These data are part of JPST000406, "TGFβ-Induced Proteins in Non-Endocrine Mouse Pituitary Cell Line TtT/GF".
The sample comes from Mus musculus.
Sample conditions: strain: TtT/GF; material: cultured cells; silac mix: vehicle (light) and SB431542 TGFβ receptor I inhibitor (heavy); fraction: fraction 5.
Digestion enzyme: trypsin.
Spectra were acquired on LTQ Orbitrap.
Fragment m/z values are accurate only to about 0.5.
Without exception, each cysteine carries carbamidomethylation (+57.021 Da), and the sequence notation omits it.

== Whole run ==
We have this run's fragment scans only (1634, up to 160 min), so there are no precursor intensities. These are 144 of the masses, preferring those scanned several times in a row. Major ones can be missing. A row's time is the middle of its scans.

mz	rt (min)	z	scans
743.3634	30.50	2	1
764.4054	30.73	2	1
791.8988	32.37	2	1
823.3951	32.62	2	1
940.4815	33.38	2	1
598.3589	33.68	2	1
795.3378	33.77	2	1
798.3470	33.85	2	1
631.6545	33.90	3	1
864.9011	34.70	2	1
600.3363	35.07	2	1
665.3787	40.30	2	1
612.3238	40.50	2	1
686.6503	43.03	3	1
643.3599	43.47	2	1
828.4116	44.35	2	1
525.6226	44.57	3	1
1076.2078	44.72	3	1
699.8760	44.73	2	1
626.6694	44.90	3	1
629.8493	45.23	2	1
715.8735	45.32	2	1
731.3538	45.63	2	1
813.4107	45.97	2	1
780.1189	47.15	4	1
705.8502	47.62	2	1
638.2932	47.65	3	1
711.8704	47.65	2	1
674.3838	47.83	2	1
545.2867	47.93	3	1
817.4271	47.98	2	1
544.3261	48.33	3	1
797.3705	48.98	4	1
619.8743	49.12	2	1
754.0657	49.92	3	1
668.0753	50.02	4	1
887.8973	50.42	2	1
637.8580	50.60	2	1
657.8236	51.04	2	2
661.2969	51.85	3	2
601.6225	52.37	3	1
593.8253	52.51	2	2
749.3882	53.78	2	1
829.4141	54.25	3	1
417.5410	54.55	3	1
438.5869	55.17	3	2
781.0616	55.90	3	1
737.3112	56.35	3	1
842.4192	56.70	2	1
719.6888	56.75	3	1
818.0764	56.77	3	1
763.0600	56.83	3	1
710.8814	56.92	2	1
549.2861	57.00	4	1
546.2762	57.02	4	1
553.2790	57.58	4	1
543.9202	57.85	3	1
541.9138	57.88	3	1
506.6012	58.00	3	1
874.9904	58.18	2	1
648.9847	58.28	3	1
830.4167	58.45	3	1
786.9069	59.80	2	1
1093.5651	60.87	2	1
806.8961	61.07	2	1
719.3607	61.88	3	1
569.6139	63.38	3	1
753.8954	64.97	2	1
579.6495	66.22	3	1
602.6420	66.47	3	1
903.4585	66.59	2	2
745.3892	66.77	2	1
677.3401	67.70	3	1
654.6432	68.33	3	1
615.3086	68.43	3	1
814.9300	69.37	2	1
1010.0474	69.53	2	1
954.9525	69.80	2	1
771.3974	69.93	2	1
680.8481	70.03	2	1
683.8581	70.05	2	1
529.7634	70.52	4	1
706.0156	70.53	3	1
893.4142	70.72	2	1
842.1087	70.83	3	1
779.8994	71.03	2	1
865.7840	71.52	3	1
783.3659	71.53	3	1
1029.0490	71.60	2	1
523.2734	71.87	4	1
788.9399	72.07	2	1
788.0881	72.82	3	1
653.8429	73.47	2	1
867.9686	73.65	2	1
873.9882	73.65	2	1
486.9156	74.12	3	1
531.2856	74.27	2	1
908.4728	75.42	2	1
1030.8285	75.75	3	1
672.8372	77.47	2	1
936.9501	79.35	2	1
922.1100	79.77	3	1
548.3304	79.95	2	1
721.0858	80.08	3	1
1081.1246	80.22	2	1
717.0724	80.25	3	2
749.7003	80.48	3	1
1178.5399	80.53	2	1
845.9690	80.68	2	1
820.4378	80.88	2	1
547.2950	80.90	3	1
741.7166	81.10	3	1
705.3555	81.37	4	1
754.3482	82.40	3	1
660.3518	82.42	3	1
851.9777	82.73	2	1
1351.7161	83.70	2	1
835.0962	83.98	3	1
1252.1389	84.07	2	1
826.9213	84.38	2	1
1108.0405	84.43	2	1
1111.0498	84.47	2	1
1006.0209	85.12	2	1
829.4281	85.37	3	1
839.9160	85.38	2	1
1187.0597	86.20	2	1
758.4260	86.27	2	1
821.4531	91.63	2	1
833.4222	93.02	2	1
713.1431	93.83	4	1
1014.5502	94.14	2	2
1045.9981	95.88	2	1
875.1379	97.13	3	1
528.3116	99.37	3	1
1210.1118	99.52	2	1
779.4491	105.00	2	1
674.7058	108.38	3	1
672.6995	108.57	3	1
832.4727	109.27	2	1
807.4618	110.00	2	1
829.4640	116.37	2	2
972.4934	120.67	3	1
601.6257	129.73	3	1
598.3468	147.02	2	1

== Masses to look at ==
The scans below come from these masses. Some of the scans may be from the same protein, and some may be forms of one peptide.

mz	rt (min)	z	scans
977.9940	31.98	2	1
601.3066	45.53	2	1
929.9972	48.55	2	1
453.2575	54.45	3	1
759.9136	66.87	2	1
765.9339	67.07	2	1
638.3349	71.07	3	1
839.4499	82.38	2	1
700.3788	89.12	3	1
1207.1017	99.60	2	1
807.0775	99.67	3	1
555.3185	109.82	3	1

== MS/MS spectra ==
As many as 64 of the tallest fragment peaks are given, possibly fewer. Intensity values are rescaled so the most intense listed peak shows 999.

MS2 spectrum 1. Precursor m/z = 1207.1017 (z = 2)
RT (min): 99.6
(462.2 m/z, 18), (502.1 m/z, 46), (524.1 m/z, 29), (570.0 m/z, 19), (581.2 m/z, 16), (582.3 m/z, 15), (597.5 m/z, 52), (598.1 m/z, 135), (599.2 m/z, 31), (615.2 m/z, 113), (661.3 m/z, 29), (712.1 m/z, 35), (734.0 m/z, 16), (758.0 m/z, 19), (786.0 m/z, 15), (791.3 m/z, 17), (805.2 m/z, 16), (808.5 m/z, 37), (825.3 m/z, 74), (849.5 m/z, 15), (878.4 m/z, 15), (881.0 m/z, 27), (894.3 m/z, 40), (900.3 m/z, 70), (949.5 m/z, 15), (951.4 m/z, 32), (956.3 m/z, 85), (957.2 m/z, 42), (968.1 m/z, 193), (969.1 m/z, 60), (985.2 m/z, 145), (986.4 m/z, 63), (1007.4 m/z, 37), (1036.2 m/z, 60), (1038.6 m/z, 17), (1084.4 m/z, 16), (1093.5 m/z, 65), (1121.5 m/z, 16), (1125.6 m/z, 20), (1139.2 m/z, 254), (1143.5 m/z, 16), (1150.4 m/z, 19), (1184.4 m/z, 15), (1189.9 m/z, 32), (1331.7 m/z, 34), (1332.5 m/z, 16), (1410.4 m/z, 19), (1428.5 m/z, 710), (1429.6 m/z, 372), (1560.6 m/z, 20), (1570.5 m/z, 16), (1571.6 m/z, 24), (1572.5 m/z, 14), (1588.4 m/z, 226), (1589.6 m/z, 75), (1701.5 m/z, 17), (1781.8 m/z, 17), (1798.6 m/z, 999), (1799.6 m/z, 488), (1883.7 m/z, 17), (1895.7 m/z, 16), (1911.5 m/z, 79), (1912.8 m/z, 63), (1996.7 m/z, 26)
Interpretation: NNLCLPICPPNIESMEILGTK
Assignment confidence: 99%
Fragment assignments: y9 (1007.4), y12 (1331.7), y13 (1428.5), y14 (1588.4), y16 (1798.6), y17++ (956.3), y18++ (1036.2), b4 (502.1), b5 (615.2), b6 (712.1), b7 (825.3), b8 (985.2), y14-NH3 (1571.6), b5-NH3 (598.1), b8-NH3 (968.1), b5-NH3 13C (599.2), b8-NH3 13C (969.1), b8 13C (986.4), y13 13C (1429.6), y14-NH3 13C (1572.5), y14 13C (1589.6), y16 13C (1799.6)

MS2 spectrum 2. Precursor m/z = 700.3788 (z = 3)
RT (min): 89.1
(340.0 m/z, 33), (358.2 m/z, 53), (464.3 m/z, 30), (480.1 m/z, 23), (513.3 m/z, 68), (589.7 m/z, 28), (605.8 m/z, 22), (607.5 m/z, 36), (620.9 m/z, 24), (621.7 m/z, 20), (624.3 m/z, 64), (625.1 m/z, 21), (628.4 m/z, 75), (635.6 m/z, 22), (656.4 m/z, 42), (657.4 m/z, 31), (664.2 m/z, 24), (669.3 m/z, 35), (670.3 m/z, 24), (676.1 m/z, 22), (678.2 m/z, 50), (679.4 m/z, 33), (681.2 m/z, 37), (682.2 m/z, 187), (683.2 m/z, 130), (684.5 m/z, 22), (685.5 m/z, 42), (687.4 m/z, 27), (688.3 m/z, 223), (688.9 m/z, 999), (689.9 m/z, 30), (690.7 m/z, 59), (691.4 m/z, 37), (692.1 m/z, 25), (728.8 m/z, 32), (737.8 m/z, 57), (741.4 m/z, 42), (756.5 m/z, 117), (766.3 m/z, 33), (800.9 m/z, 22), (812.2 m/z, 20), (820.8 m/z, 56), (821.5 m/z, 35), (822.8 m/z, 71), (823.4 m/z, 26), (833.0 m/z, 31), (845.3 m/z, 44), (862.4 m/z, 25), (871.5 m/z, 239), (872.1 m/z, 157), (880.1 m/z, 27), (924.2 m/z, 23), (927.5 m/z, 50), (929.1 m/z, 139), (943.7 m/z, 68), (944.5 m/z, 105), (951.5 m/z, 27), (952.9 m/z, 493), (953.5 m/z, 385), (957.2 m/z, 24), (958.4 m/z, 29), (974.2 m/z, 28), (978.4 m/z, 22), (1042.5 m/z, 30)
Interpretation: GHYTEGAELVDSVLDVVR[+6.0201]K[+6.0201]
Assignment confidence: 99%
Fragment assignments: y4 (513.3), y6 (741.4), y8 (927.5), y9 (1042.5), y14++ (756.5), y16++ (871.5), y17++ (952.9), b8 (845.3), b9 (958.4), a7 (688.3), y17-NH3++ or y17-H2O++ (944.5)

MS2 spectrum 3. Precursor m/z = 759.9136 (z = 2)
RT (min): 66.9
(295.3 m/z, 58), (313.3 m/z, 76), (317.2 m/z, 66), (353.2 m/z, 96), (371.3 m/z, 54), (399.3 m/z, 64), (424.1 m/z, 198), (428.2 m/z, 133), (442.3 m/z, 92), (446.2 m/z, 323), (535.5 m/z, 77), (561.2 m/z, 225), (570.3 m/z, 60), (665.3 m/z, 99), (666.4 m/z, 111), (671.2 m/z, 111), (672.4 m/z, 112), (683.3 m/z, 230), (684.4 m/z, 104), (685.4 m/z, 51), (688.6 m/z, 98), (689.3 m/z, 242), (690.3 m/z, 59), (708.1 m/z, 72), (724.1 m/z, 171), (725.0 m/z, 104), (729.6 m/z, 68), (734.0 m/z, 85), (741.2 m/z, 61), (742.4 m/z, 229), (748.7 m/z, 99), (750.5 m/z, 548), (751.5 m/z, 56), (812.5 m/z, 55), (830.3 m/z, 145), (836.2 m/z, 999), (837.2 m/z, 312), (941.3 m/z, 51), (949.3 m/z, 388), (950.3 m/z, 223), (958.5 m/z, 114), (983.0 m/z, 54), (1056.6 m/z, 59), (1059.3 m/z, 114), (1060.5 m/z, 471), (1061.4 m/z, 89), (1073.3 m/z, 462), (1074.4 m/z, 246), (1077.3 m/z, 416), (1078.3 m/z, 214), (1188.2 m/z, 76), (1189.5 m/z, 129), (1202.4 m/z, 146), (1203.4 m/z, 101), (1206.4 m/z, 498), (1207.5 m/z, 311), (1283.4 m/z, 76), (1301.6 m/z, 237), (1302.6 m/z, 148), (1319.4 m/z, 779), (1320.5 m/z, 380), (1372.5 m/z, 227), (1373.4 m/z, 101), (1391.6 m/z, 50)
Interpretation: AKLEQLFQDEVAK
Assignment confidence: 99%
Fragment assignments: y3 (317.2), y4 (446.2), y5 (561.2), y6 (689.3), y7 (836.2), y8 (949.3), y9 (1077.3), y10 (1206.4), y11 (1319.4), y12++ (724.1), b3 (313.3), b4 (442.3), b5 (570.3), b6 (683.3), b7 (830.3), b8 (958.5), b9 (1073.3), b10 (1202.4), b11 (1301.6), b12 (1372.5), y4-H2O (428.2), y6-H2O (671.2), y9-H2O (1059.3), y10-H2O (1188.2), y10-NH3 (1189.5), b3-H2O (295.3), b4-H2O (424.1), b6-H2O (665.3), b8-NH3 (941.3), b11-H2O (1283.4), p-H2O++ (750.5), b6 13C (684.4), y6 13C (690.3), y7 13C (837.2), y8 13C (950.3), b9 13C (1074.4), y9 13C (1078.3), b10 13C (1203.4), y10 13C (1207.5), b11 13C (1302.6), y11 13C (1320.5), b12 13C (1373.4)

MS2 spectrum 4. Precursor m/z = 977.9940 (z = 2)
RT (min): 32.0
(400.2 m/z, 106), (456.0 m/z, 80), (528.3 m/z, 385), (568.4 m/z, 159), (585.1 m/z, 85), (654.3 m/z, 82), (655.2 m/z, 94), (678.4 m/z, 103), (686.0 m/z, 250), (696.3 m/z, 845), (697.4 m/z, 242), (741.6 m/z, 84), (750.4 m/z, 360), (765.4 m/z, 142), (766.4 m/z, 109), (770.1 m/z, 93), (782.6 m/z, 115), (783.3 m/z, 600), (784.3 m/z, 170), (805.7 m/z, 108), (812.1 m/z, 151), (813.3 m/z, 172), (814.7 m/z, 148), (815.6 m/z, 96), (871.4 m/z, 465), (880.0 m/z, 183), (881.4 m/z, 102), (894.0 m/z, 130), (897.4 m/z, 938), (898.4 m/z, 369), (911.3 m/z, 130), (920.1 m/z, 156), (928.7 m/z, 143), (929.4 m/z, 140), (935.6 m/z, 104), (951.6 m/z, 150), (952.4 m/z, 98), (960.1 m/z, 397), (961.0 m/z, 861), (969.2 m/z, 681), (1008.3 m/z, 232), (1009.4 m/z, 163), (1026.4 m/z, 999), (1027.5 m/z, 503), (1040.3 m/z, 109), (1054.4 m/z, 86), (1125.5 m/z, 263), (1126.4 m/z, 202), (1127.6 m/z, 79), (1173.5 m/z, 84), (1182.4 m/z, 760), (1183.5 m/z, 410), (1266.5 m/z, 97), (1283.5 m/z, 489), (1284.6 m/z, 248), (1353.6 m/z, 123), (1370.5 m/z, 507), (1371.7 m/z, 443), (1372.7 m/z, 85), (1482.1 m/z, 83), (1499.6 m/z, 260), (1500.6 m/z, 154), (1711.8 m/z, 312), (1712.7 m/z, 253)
Interpretation: VNLEESTGVENSPAGARPK
Assignment confidence: 99%
Fragment assignments: y3 (400.2), y5 (528.3), y7 (696.3), y8 (783.3), y9 (897.4), y10 (1026.4), y11 (1125.5), y12 (1182.4), y13 (1283.5), y14 (1370.5), y14++ (686.0), y15 (1499.6), y15++ (750.4), y16++ (814.7), y17++ (871.4), b4 (456.0), b5 (585.1), b9 (929.4), b17 (1711.8), y8-H2O (765.4), y13-NH3 (1266.5), y14-NH3 (1353.6), b6-H2O (654.3), b6-NH3 (655.2), b8-NH3 (813.3), b9-H2O (911.3), b10-H2O (1040.3), p-H2O++ (969.2), y7 13C (697.4), y8 13C (784.3), y9 13C (898.4), y10 13C (1027.5), y11 13C (1126.4), y12 13C (1183.5), y13 13C (1284.6), y14 13C (1371.7), y15 13C (1500.6), b17 13C (1712.7)

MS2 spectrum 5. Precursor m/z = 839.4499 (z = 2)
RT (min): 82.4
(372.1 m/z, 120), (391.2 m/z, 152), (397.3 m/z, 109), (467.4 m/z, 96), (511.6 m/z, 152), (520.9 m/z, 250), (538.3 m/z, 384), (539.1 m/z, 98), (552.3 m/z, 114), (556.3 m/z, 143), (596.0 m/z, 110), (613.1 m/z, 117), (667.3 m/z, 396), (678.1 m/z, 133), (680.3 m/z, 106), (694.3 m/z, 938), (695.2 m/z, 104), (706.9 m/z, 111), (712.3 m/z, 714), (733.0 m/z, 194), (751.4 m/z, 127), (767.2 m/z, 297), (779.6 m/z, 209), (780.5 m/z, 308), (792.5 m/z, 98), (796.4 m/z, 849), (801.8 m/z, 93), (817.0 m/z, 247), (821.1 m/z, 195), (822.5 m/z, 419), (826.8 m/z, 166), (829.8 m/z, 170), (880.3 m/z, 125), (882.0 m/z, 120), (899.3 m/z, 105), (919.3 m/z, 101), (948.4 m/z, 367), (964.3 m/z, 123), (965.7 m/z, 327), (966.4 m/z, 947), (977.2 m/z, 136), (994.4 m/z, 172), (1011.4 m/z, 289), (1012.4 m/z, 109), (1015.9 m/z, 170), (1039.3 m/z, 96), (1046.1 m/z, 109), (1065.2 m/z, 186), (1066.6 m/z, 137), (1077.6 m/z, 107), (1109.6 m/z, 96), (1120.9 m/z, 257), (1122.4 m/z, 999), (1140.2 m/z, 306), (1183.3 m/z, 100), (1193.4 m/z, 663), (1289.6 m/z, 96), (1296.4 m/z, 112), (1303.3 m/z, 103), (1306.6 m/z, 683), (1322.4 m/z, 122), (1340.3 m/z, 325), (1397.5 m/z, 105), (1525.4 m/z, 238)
Interpretation: GTNVIAGVWLEEAGQK[+6.0201]
Assignment confidence: 99%
Fragment assignments: y5 (538.3), y6 (667.3), y7 (780.5), y8 (966.4), y9 (1065.2), y10 (1122.4), y11 (1193.4), y12 (1306.6), b4 (372.1), b6 (556.3), b7 (613.1), b8 (712.3), b10 (1011.4), b14 (1397.5), y4-H2O (391.2), b6-NH3 (539.1), b7-NH3 (596.0), b9-H2O (880.3), b10-NH3 (994.4), b13-H2O (1322.4), b8-H2O or y13-H2O++ (694.3), b10 13C (1012.4)

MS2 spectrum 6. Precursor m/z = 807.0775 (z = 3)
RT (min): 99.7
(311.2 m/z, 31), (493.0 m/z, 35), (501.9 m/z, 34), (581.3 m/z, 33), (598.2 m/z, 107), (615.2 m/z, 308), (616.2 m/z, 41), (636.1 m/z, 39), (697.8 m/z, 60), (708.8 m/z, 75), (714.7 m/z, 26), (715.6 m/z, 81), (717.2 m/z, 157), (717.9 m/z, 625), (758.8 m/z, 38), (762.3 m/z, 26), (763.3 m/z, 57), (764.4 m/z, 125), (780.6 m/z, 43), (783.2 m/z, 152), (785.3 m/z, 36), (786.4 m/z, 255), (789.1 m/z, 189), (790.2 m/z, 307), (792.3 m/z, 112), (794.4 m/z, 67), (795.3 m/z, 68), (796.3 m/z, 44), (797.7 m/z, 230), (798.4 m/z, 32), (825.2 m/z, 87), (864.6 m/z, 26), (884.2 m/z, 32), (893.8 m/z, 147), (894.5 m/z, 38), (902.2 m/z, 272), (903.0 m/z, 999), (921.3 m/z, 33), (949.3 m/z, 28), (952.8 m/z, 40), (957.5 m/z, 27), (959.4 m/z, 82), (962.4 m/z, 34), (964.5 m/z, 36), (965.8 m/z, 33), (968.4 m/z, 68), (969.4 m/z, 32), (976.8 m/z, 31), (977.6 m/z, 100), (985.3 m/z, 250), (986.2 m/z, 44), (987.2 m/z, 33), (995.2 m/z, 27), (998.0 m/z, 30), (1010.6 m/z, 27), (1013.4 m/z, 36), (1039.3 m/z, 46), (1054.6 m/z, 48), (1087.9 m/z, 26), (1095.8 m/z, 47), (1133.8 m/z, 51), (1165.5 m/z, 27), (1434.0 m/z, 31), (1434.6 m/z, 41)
Against scan 1, the neutral mass is about 6.02 Da heavier. The peaks in common include that scan's b5, b7 and b8. Shifted by that mass, divided by the ion's charge: scan 1's y9 to 1013.4, y13 to 1434.6, y17++ to 959.4.
Interpretation: NNLCLPICPPNIESMEILGTK[+6.0201]
Assignment confidence: 99%
Fragment assignments: y3 (311.2), y8 (884.2), y9 (1013.4), y13 (1434.6), y13++ (717.9), y14++ (797.7), y16++ (903.0), y17++ (959.4), b5 (615.2), b7 (825.2), b8 (985.3), y14-H2O++ (789.1), y16-H2O++ (893.8), b5-NH3 (598.2), b8-NH3 (968.4), b5 13C (616.2), b8-NH3 13C (969.4), b8 13C (986.2)

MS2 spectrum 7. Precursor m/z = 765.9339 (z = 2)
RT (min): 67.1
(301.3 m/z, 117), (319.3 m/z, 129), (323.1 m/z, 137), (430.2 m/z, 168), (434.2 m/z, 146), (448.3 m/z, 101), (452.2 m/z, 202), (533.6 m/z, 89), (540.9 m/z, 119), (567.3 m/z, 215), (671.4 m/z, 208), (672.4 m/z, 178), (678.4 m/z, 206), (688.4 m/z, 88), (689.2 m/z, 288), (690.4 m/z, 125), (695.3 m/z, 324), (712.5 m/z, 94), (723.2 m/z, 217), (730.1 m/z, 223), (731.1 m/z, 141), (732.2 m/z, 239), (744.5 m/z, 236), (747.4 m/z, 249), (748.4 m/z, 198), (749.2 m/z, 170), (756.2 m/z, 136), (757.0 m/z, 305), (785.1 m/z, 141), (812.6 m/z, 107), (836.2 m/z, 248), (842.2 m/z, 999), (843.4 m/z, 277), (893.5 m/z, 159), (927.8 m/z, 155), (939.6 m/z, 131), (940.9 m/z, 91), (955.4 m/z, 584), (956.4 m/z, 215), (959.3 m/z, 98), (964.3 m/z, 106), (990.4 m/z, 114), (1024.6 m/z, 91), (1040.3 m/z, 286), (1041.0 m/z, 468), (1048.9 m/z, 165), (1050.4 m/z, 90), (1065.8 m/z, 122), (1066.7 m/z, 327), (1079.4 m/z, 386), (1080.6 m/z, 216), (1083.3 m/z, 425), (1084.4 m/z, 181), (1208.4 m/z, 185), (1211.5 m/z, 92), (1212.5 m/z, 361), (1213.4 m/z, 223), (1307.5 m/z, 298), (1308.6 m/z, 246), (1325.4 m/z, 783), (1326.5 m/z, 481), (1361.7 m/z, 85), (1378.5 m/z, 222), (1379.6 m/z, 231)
Interpretation: AK[+6.0201]LEQLFQDEVAK[+6.0201]
Assignment confidence: 99%
Fragment assignments: y3 (323.1), y4 (452.2), y6 (695.3), y7 (842.2), y8 (955.4), y9 (1083.3), y10 (1212.5), y11 (1325.4), b6 (689.2), b7 (836.2), b8 (964.3), b9 (1079.4), b10 (1208.4), b11 (1307.5), b12 (1378.5), p-H2O++ (757.0), b6 13C (690.4), y7 13C (843.4), y8 13C (956.4), y9 13C (1084.4), y10 13C (1213.4), b11 13C (1308.6), y11 13C (1326.5), b12 13C (1379.6)

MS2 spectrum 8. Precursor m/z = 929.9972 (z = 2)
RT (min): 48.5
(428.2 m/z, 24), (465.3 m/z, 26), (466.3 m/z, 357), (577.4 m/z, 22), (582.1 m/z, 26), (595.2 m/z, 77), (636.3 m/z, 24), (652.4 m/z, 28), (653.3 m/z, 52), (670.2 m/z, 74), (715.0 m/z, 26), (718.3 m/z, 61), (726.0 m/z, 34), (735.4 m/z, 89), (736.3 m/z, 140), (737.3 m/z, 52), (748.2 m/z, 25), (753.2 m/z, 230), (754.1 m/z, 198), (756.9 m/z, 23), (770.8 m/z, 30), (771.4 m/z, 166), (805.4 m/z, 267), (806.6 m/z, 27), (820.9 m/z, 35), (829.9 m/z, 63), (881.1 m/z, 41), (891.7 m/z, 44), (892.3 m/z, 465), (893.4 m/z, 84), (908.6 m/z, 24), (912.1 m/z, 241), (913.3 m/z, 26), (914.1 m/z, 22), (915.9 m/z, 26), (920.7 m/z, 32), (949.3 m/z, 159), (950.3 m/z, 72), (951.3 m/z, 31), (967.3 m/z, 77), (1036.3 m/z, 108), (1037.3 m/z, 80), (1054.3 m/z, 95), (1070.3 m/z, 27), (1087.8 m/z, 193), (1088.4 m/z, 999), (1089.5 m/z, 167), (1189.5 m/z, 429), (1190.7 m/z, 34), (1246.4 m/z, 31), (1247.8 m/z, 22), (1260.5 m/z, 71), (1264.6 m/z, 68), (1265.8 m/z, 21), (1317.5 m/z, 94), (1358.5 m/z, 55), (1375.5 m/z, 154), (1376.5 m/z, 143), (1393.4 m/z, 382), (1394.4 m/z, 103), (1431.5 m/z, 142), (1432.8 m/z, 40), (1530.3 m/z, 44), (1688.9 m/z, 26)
Interpretation: LSQVNGATPVSPIEPESK[+6.0201]
Assignment confidence: 99%
Fragment assignments: y4 (466.3), y5 (595.2), y7 (805.4), y8 (892.3), y10 (1088.4), y11 (1189.5), y12 (1260.5), y13 (1317.5), y14 (1431.5), y16++ (829.9), b4 (428.2), b7 (670.2), b8 (771.4), b10 (967.3), b11 (1054.3), b13 (1264.6), b14 (1393.4), y10-H2O (1070.3), b6-NH3 (582.1), b7-H2O (652.4), b7-NH3 (653.3), b8-H2O (753.2), b10-H2O (949.3), b11-H2O (1036.3), b13-H2O (1246.4), b14-H2O (1375.5), b17-H2O (1688.9), y7 13C (806.6), y8 13C (893.4), y10 13C (1089.5), b14 13C (1394.4)

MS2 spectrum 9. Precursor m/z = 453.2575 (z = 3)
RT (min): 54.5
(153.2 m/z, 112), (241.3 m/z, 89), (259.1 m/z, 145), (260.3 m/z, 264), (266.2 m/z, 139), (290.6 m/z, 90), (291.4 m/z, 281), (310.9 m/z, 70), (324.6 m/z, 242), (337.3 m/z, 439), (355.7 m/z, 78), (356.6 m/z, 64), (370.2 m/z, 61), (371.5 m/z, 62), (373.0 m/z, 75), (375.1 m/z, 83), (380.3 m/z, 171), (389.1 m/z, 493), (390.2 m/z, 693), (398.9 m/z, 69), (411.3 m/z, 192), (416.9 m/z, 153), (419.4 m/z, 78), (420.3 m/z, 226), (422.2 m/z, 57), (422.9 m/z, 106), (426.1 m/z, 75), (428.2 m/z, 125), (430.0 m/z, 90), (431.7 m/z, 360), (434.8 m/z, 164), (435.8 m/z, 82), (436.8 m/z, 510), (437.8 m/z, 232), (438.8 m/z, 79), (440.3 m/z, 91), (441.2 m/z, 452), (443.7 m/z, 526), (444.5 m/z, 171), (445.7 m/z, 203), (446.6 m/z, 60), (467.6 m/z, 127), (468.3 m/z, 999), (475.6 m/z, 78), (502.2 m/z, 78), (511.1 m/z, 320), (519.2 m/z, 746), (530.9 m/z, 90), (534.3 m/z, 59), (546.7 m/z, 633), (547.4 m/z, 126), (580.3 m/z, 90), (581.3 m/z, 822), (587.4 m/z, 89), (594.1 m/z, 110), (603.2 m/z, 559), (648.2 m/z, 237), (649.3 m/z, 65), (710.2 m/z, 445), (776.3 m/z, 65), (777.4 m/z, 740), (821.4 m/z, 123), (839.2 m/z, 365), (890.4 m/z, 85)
Interpretation: R[+6.0201]QVEEEIMALK[+6.0201]
Assignment confidence: 99%
Fragment assignments: y1 (153.2), y2 (266.2), y3 (337.3), y4 (468.3), y5 (581.3), y5++ (291.4), y6 (710.2), y6++ (355.7), y7 (839.2), y7++ (420.3), y9++ (534.3), b3 (390.2), b4 (519.2), b4++ (260.3), b5 (648.2), b5++ (324.6), b6 (777.4), b6++ (389.1), b7 (890.4), b7++ (445.7), b8++ (511.1), b9++ (546.7), b10++ (603.2), b3-NH3 (373.0), b6-H2O++ (380.3), b7-H2O++ (436.8), b5 13C (649.3)

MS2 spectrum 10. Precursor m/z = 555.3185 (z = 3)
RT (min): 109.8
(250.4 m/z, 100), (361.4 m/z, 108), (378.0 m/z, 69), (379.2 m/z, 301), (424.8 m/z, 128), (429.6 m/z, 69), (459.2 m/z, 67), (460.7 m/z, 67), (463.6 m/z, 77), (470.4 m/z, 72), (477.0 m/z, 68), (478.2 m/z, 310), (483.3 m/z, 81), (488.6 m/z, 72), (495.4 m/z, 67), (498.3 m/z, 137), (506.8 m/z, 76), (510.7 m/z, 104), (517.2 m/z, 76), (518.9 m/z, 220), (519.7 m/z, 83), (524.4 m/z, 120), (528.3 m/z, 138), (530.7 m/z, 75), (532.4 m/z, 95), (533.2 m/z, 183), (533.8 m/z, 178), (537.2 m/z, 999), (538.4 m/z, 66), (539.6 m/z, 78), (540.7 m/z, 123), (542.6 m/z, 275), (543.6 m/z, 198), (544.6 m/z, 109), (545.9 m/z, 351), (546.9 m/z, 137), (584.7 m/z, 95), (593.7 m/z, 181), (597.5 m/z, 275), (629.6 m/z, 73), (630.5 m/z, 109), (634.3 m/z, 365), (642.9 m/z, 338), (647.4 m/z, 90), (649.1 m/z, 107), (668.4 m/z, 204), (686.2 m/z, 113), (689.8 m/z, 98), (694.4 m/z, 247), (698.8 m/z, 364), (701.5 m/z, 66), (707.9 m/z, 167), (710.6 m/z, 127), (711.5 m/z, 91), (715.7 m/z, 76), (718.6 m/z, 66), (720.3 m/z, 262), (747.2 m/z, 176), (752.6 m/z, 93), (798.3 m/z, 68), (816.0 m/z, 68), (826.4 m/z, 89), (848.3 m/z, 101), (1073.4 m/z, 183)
Interpretation: GLTVVQAFQELVEPK[+6.0201]
Assignment confidence: 99%
Fragment assignments: y3 (379.2), y4 (478.2), y6 (720.3), y7 (848.3), y7++ (424.8), y8++ (498.3), y9++ (533.8), y11++ (647.4), b5 (470.4), b10 (1073.4), b10++ (537.2), b11++ (593.7), b12++ (642.9), b13++ (707.9), b8-H2O (798.3), b9-H2O++ (463.6), b10-H2O++ (528.3), b11-H2O++ (584.7), b12-H2O++ (634.3), b13-H2O++ (698.8)

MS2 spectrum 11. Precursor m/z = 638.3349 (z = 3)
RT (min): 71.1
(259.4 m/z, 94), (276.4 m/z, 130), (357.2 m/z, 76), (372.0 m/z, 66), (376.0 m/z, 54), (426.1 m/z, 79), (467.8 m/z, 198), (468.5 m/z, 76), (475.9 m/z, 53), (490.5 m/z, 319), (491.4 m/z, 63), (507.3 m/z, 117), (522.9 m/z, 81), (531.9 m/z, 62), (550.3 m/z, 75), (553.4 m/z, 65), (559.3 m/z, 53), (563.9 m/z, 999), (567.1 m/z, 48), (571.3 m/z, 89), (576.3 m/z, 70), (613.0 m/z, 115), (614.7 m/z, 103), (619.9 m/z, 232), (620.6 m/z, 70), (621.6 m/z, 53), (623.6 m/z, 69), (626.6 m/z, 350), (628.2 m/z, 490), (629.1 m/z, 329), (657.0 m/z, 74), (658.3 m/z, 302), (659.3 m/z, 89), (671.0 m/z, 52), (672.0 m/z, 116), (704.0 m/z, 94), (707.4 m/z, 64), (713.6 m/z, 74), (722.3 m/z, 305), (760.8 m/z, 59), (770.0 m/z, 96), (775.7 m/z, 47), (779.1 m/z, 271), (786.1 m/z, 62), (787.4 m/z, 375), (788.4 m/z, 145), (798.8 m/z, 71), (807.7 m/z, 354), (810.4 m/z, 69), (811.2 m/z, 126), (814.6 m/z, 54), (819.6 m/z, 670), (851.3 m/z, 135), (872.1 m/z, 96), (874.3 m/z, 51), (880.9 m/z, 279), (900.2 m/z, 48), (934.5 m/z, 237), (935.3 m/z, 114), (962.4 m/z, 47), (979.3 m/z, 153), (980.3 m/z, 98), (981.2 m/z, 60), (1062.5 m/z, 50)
Interpretation: IR[+6.0201]PGEYEQFESTIGFK[+6.0201]
Assignment confidence: 99%
Fragment assignments: y3 (357.2), y5 (571.3), y6 (658.3), y7 (787.4), y8 (934.5), y8++ (467.8), y9 (1062.5), y9++ (531.9), y14++ (819.6), b5 (559.3), b7 (851.3), b7++ (426.1), b8++ (490.5), b9++ (563.9), b10++ (628.2), b11++ (672.0), b13++ (779.1), b14++ (807.7), b15++ (880.9), y9-H2O++ (522.9), b8-NH3 (962.4), b13-H2O++ (770.0), b6 or b12++ (722.3), y6 13C (659.3), y7 13C (788.4)

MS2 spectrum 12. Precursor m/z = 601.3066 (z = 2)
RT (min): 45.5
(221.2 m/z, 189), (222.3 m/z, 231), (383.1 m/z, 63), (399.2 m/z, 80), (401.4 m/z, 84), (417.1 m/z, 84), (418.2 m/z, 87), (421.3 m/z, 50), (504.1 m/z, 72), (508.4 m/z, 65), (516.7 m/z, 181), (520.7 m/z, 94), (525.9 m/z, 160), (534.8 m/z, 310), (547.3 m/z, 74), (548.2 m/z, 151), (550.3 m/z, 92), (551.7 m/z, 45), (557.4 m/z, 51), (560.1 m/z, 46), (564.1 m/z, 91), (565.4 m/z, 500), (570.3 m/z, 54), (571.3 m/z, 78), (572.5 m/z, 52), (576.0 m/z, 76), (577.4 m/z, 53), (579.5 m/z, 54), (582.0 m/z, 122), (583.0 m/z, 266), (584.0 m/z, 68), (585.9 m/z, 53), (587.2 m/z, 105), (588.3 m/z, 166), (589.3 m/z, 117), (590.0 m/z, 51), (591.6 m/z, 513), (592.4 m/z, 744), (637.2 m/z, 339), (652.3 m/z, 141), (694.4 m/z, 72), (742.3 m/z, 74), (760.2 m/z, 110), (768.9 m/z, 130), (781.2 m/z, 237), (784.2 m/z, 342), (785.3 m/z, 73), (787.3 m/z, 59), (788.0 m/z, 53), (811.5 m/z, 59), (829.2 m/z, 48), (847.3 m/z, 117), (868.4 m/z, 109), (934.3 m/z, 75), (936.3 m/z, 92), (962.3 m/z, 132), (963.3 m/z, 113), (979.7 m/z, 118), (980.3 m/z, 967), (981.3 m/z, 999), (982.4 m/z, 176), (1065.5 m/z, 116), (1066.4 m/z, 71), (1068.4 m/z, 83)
Interpretation: SK[+6.0201]PVFSESLSD
Assignment confidence: 99%
Fragment assignments: y2 (221.2), y4 (421.3), y5 (550.3), y6 (637.2), y7 (784.2), y9 (980.3), b2 (222.3), b4 (418.2), b5 (565.4), b6 (652.3), b7 (781.2), b8 (868.4), b9 (981.3), b10 (1068.4), b10++ (534.8), y9-H2O (962.3), b5-H2O (547.3), b5-NH3 (548.2), p-H2O++ (592.4), y7 13C (785.3), b9 13C (982.4)

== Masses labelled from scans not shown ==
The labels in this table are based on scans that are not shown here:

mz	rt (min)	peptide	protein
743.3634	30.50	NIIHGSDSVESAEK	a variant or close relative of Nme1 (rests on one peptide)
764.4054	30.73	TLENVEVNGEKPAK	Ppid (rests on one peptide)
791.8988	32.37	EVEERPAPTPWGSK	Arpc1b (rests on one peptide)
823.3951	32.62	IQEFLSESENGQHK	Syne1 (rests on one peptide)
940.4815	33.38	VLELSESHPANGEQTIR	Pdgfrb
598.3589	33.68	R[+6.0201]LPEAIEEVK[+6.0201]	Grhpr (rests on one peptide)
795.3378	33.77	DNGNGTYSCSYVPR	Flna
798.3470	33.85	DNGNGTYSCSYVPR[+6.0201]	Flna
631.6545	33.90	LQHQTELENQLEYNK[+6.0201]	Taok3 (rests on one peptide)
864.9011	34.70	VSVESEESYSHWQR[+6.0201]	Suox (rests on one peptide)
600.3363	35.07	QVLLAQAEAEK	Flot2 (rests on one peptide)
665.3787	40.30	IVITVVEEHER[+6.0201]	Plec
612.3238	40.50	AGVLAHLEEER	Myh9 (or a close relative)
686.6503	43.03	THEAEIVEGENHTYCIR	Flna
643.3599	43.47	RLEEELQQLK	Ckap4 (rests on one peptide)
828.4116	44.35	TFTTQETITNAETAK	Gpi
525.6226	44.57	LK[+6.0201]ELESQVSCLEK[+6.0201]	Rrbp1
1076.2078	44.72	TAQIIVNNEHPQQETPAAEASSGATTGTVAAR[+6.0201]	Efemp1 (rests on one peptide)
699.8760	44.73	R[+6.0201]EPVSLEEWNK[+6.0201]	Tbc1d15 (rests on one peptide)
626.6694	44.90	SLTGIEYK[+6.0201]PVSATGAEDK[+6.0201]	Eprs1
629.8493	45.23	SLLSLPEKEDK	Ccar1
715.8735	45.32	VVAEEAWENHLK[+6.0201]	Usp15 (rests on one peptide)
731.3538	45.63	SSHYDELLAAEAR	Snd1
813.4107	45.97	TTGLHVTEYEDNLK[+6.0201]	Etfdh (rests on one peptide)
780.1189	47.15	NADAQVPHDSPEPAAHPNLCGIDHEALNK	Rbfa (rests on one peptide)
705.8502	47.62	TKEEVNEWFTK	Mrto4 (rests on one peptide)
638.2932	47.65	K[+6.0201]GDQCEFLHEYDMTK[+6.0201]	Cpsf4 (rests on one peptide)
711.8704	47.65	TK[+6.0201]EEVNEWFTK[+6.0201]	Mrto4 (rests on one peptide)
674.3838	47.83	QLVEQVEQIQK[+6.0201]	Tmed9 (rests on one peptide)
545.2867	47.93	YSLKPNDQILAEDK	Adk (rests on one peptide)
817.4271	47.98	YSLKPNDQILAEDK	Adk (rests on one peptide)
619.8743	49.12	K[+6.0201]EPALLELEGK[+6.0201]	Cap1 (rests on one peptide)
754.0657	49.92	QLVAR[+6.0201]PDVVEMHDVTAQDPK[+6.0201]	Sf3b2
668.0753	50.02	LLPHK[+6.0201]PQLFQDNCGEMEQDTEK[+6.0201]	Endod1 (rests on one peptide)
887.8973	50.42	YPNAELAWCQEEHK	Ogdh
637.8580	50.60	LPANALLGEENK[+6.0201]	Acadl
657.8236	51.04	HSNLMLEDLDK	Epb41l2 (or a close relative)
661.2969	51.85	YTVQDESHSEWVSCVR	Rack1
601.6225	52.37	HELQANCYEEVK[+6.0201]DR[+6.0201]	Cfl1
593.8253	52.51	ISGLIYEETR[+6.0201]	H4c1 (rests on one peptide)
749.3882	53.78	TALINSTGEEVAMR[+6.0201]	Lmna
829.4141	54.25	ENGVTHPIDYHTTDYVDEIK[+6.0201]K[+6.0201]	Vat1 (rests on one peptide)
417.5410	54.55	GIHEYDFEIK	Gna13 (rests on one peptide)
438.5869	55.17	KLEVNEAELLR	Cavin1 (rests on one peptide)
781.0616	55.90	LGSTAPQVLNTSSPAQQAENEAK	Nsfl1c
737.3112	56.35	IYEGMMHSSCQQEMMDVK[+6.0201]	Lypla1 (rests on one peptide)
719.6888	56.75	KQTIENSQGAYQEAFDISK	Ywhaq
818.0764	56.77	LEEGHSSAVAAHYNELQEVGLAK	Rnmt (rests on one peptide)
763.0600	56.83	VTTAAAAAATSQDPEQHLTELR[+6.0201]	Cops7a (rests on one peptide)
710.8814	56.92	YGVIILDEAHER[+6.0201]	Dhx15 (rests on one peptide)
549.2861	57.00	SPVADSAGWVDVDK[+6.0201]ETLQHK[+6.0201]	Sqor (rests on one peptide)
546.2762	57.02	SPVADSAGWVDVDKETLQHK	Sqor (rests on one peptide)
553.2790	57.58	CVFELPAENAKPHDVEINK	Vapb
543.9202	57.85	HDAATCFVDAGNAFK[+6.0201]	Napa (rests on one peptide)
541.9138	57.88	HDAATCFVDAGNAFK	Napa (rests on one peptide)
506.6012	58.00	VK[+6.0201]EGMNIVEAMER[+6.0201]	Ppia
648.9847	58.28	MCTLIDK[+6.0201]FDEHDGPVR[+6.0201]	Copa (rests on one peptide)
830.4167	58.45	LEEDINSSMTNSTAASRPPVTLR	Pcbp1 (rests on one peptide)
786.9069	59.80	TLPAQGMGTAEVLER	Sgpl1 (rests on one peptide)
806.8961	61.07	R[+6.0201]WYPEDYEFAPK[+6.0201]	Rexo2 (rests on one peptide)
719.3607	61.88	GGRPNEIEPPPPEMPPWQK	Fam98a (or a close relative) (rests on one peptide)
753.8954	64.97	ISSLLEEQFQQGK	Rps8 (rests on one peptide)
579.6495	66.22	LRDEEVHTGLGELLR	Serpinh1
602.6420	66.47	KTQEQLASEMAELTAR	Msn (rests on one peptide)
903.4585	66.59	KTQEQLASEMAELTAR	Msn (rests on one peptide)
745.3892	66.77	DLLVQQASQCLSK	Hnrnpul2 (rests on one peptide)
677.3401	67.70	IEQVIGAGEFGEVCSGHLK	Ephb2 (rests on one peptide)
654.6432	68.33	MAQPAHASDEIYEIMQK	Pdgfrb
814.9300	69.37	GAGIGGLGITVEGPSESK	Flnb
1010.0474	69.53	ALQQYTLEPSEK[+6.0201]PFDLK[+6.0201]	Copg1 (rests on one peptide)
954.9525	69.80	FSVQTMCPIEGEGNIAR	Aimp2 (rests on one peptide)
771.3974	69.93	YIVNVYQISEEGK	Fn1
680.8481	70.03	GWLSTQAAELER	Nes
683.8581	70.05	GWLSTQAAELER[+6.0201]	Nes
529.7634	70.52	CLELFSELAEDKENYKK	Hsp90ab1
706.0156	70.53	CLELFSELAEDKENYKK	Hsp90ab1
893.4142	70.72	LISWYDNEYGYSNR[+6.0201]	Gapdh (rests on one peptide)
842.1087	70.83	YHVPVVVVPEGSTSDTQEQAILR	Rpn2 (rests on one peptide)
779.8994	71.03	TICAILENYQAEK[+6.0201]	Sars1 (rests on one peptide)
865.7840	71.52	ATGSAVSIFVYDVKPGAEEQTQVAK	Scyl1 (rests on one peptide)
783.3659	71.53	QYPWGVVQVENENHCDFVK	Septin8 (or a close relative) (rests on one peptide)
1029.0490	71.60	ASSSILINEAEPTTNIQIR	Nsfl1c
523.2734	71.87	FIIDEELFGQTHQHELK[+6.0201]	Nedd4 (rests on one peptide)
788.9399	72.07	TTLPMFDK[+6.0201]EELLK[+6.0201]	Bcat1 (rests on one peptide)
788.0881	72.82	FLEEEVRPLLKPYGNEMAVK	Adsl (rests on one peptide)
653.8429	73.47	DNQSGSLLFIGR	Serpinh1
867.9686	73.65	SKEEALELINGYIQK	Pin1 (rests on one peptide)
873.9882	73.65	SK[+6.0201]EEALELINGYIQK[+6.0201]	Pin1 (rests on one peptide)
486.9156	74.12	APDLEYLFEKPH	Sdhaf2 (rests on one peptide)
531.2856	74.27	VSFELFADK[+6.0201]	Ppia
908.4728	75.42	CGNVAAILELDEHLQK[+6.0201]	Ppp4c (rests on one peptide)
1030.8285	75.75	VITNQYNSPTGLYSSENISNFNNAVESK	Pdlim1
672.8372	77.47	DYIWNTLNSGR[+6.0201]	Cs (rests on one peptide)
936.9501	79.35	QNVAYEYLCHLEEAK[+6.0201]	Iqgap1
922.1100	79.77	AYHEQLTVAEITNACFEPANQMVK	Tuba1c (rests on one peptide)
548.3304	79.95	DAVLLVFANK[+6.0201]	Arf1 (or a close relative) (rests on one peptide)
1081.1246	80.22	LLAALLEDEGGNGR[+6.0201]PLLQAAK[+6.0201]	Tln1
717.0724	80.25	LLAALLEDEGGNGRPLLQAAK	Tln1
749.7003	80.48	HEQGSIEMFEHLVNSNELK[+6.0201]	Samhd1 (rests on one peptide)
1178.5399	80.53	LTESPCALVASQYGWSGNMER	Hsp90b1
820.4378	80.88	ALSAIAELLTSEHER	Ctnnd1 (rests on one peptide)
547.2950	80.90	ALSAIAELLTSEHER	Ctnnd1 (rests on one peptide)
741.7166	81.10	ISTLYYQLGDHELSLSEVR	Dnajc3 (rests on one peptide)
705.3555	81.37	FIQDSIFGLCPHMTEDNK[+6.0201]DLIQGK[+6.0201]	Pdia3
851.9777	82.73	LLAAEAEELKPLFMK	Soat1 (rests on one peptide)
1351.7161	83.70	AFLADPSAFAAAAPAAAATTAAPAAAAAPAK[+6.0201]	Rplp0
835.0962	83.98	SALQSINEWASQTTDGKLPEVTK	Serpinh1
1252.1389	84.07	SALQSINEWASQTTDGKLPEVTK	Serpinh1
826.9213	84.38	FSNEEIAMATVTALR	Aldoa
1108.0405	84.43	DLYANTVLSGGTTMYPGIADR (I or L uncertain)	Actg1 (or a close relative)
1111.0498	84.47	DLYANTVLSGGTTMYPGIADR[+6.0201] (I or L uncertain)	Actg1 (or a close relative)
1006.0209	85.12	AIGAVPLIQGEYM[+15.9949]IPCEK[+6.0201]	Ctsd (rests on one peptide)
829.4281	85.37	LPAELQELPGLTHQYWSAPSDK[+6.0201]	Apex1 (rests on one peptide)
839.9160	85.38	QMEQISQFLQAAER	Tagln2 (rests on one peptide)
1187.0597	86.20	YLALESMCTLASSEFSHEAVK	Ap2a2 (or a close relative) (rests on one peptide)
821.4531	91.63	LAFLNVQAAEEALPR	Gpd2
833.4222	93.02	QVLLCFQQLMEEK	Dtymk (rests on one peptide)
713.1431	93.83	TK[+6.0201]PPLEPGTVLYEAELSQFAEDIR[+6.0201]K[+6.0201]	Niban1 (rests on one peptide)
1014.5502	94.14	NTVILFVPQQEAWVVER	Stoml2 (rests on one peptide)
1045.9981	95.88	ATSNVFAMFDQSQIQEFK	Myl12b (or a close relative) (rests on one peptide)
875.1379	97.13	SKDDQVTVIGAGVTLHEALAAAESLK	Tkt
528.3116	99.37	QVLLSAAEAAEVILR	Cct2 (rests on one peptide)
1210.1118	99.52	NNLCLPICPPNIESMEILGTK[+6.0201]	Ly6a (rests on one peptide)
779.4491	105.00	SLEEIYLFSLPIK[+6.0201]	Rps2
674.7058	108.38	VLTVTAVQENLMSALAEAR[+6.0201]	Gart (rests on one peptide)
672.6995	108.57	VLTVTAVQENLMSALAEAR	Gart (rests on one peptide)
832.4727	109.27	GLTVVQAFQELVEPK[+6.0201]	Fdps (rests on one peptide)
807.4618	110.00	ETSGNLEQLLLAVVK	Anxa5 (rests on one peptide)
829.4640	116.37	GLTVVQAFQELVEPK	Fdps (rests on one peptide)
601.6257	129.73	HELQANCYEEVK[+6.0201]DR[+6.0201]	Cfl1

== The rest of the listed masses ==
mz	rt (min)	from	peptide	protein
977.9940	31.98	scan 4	VNLEESTGVENSPAGARPK	Scfd1
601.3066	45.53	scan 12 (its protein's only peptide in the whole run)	SK[+6.0201]PVFSESLSD	Timm8a1 (rests on one peptide)
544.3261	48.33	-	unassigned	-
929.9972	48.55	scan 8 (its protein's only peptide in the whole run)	LSQVNGATPVSPIEPESK[+6.0201]	Mybbp1a (rests on one peptide)
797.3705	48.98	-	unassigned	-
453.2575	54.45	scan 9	R[+6.0201]QVEEEIMALK[+6.0201]	Plec
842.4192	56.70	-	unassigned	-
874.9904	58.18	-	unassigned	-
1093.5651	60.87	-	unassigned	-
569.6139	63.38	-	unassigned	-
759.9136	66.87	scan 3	AKLEQLFQDEVAK	Plec
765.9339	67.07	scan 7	AK[+6.0201]LEQLFQDEVAK[+6.0201]	Plec
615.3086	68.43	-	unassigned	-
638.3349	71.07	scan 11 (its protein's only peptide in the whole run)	IR[+6.0201]PGEYEQFESTIGFK[+6.0201]	Epb41l1 (rests on one peptide)
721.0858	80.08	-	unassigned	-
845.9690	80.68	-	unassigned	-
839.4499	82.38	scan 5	GTNVIAGVWLEEAGQK[+6.0201]	Plec
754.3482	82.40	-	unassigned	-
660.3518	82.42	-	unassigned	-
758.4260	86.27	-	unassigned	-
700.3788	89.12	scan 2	GHYTEGAELVDSVLDVVR[+6.0201]K[+6.0201]	Tubb4b (or a close relative)
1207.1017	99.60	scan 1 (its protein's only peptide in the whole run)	NNLCLPICPPNIESMEILGTK	Ly6a (rests on one peptide)
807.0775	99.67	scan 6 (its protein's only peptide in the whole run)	NNLCLPICPPNIESMEILGTK[+6.0201]	Ly6a (rests on one peptide)
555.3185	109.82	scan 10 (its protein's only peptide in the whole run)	GLTVVQAFQELVEPK[+6.0201]	Fdps (rests on one peptide)
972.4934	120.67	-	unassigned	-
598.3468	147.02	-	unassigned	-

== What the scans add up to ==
- Scans 3, 5, 7 and 9: 3 peptides of Plectin (Plec, Q9QXS1). These scans cover residues 2066-2076, 2659-2671 and 3166-3181 of its 4691 residues.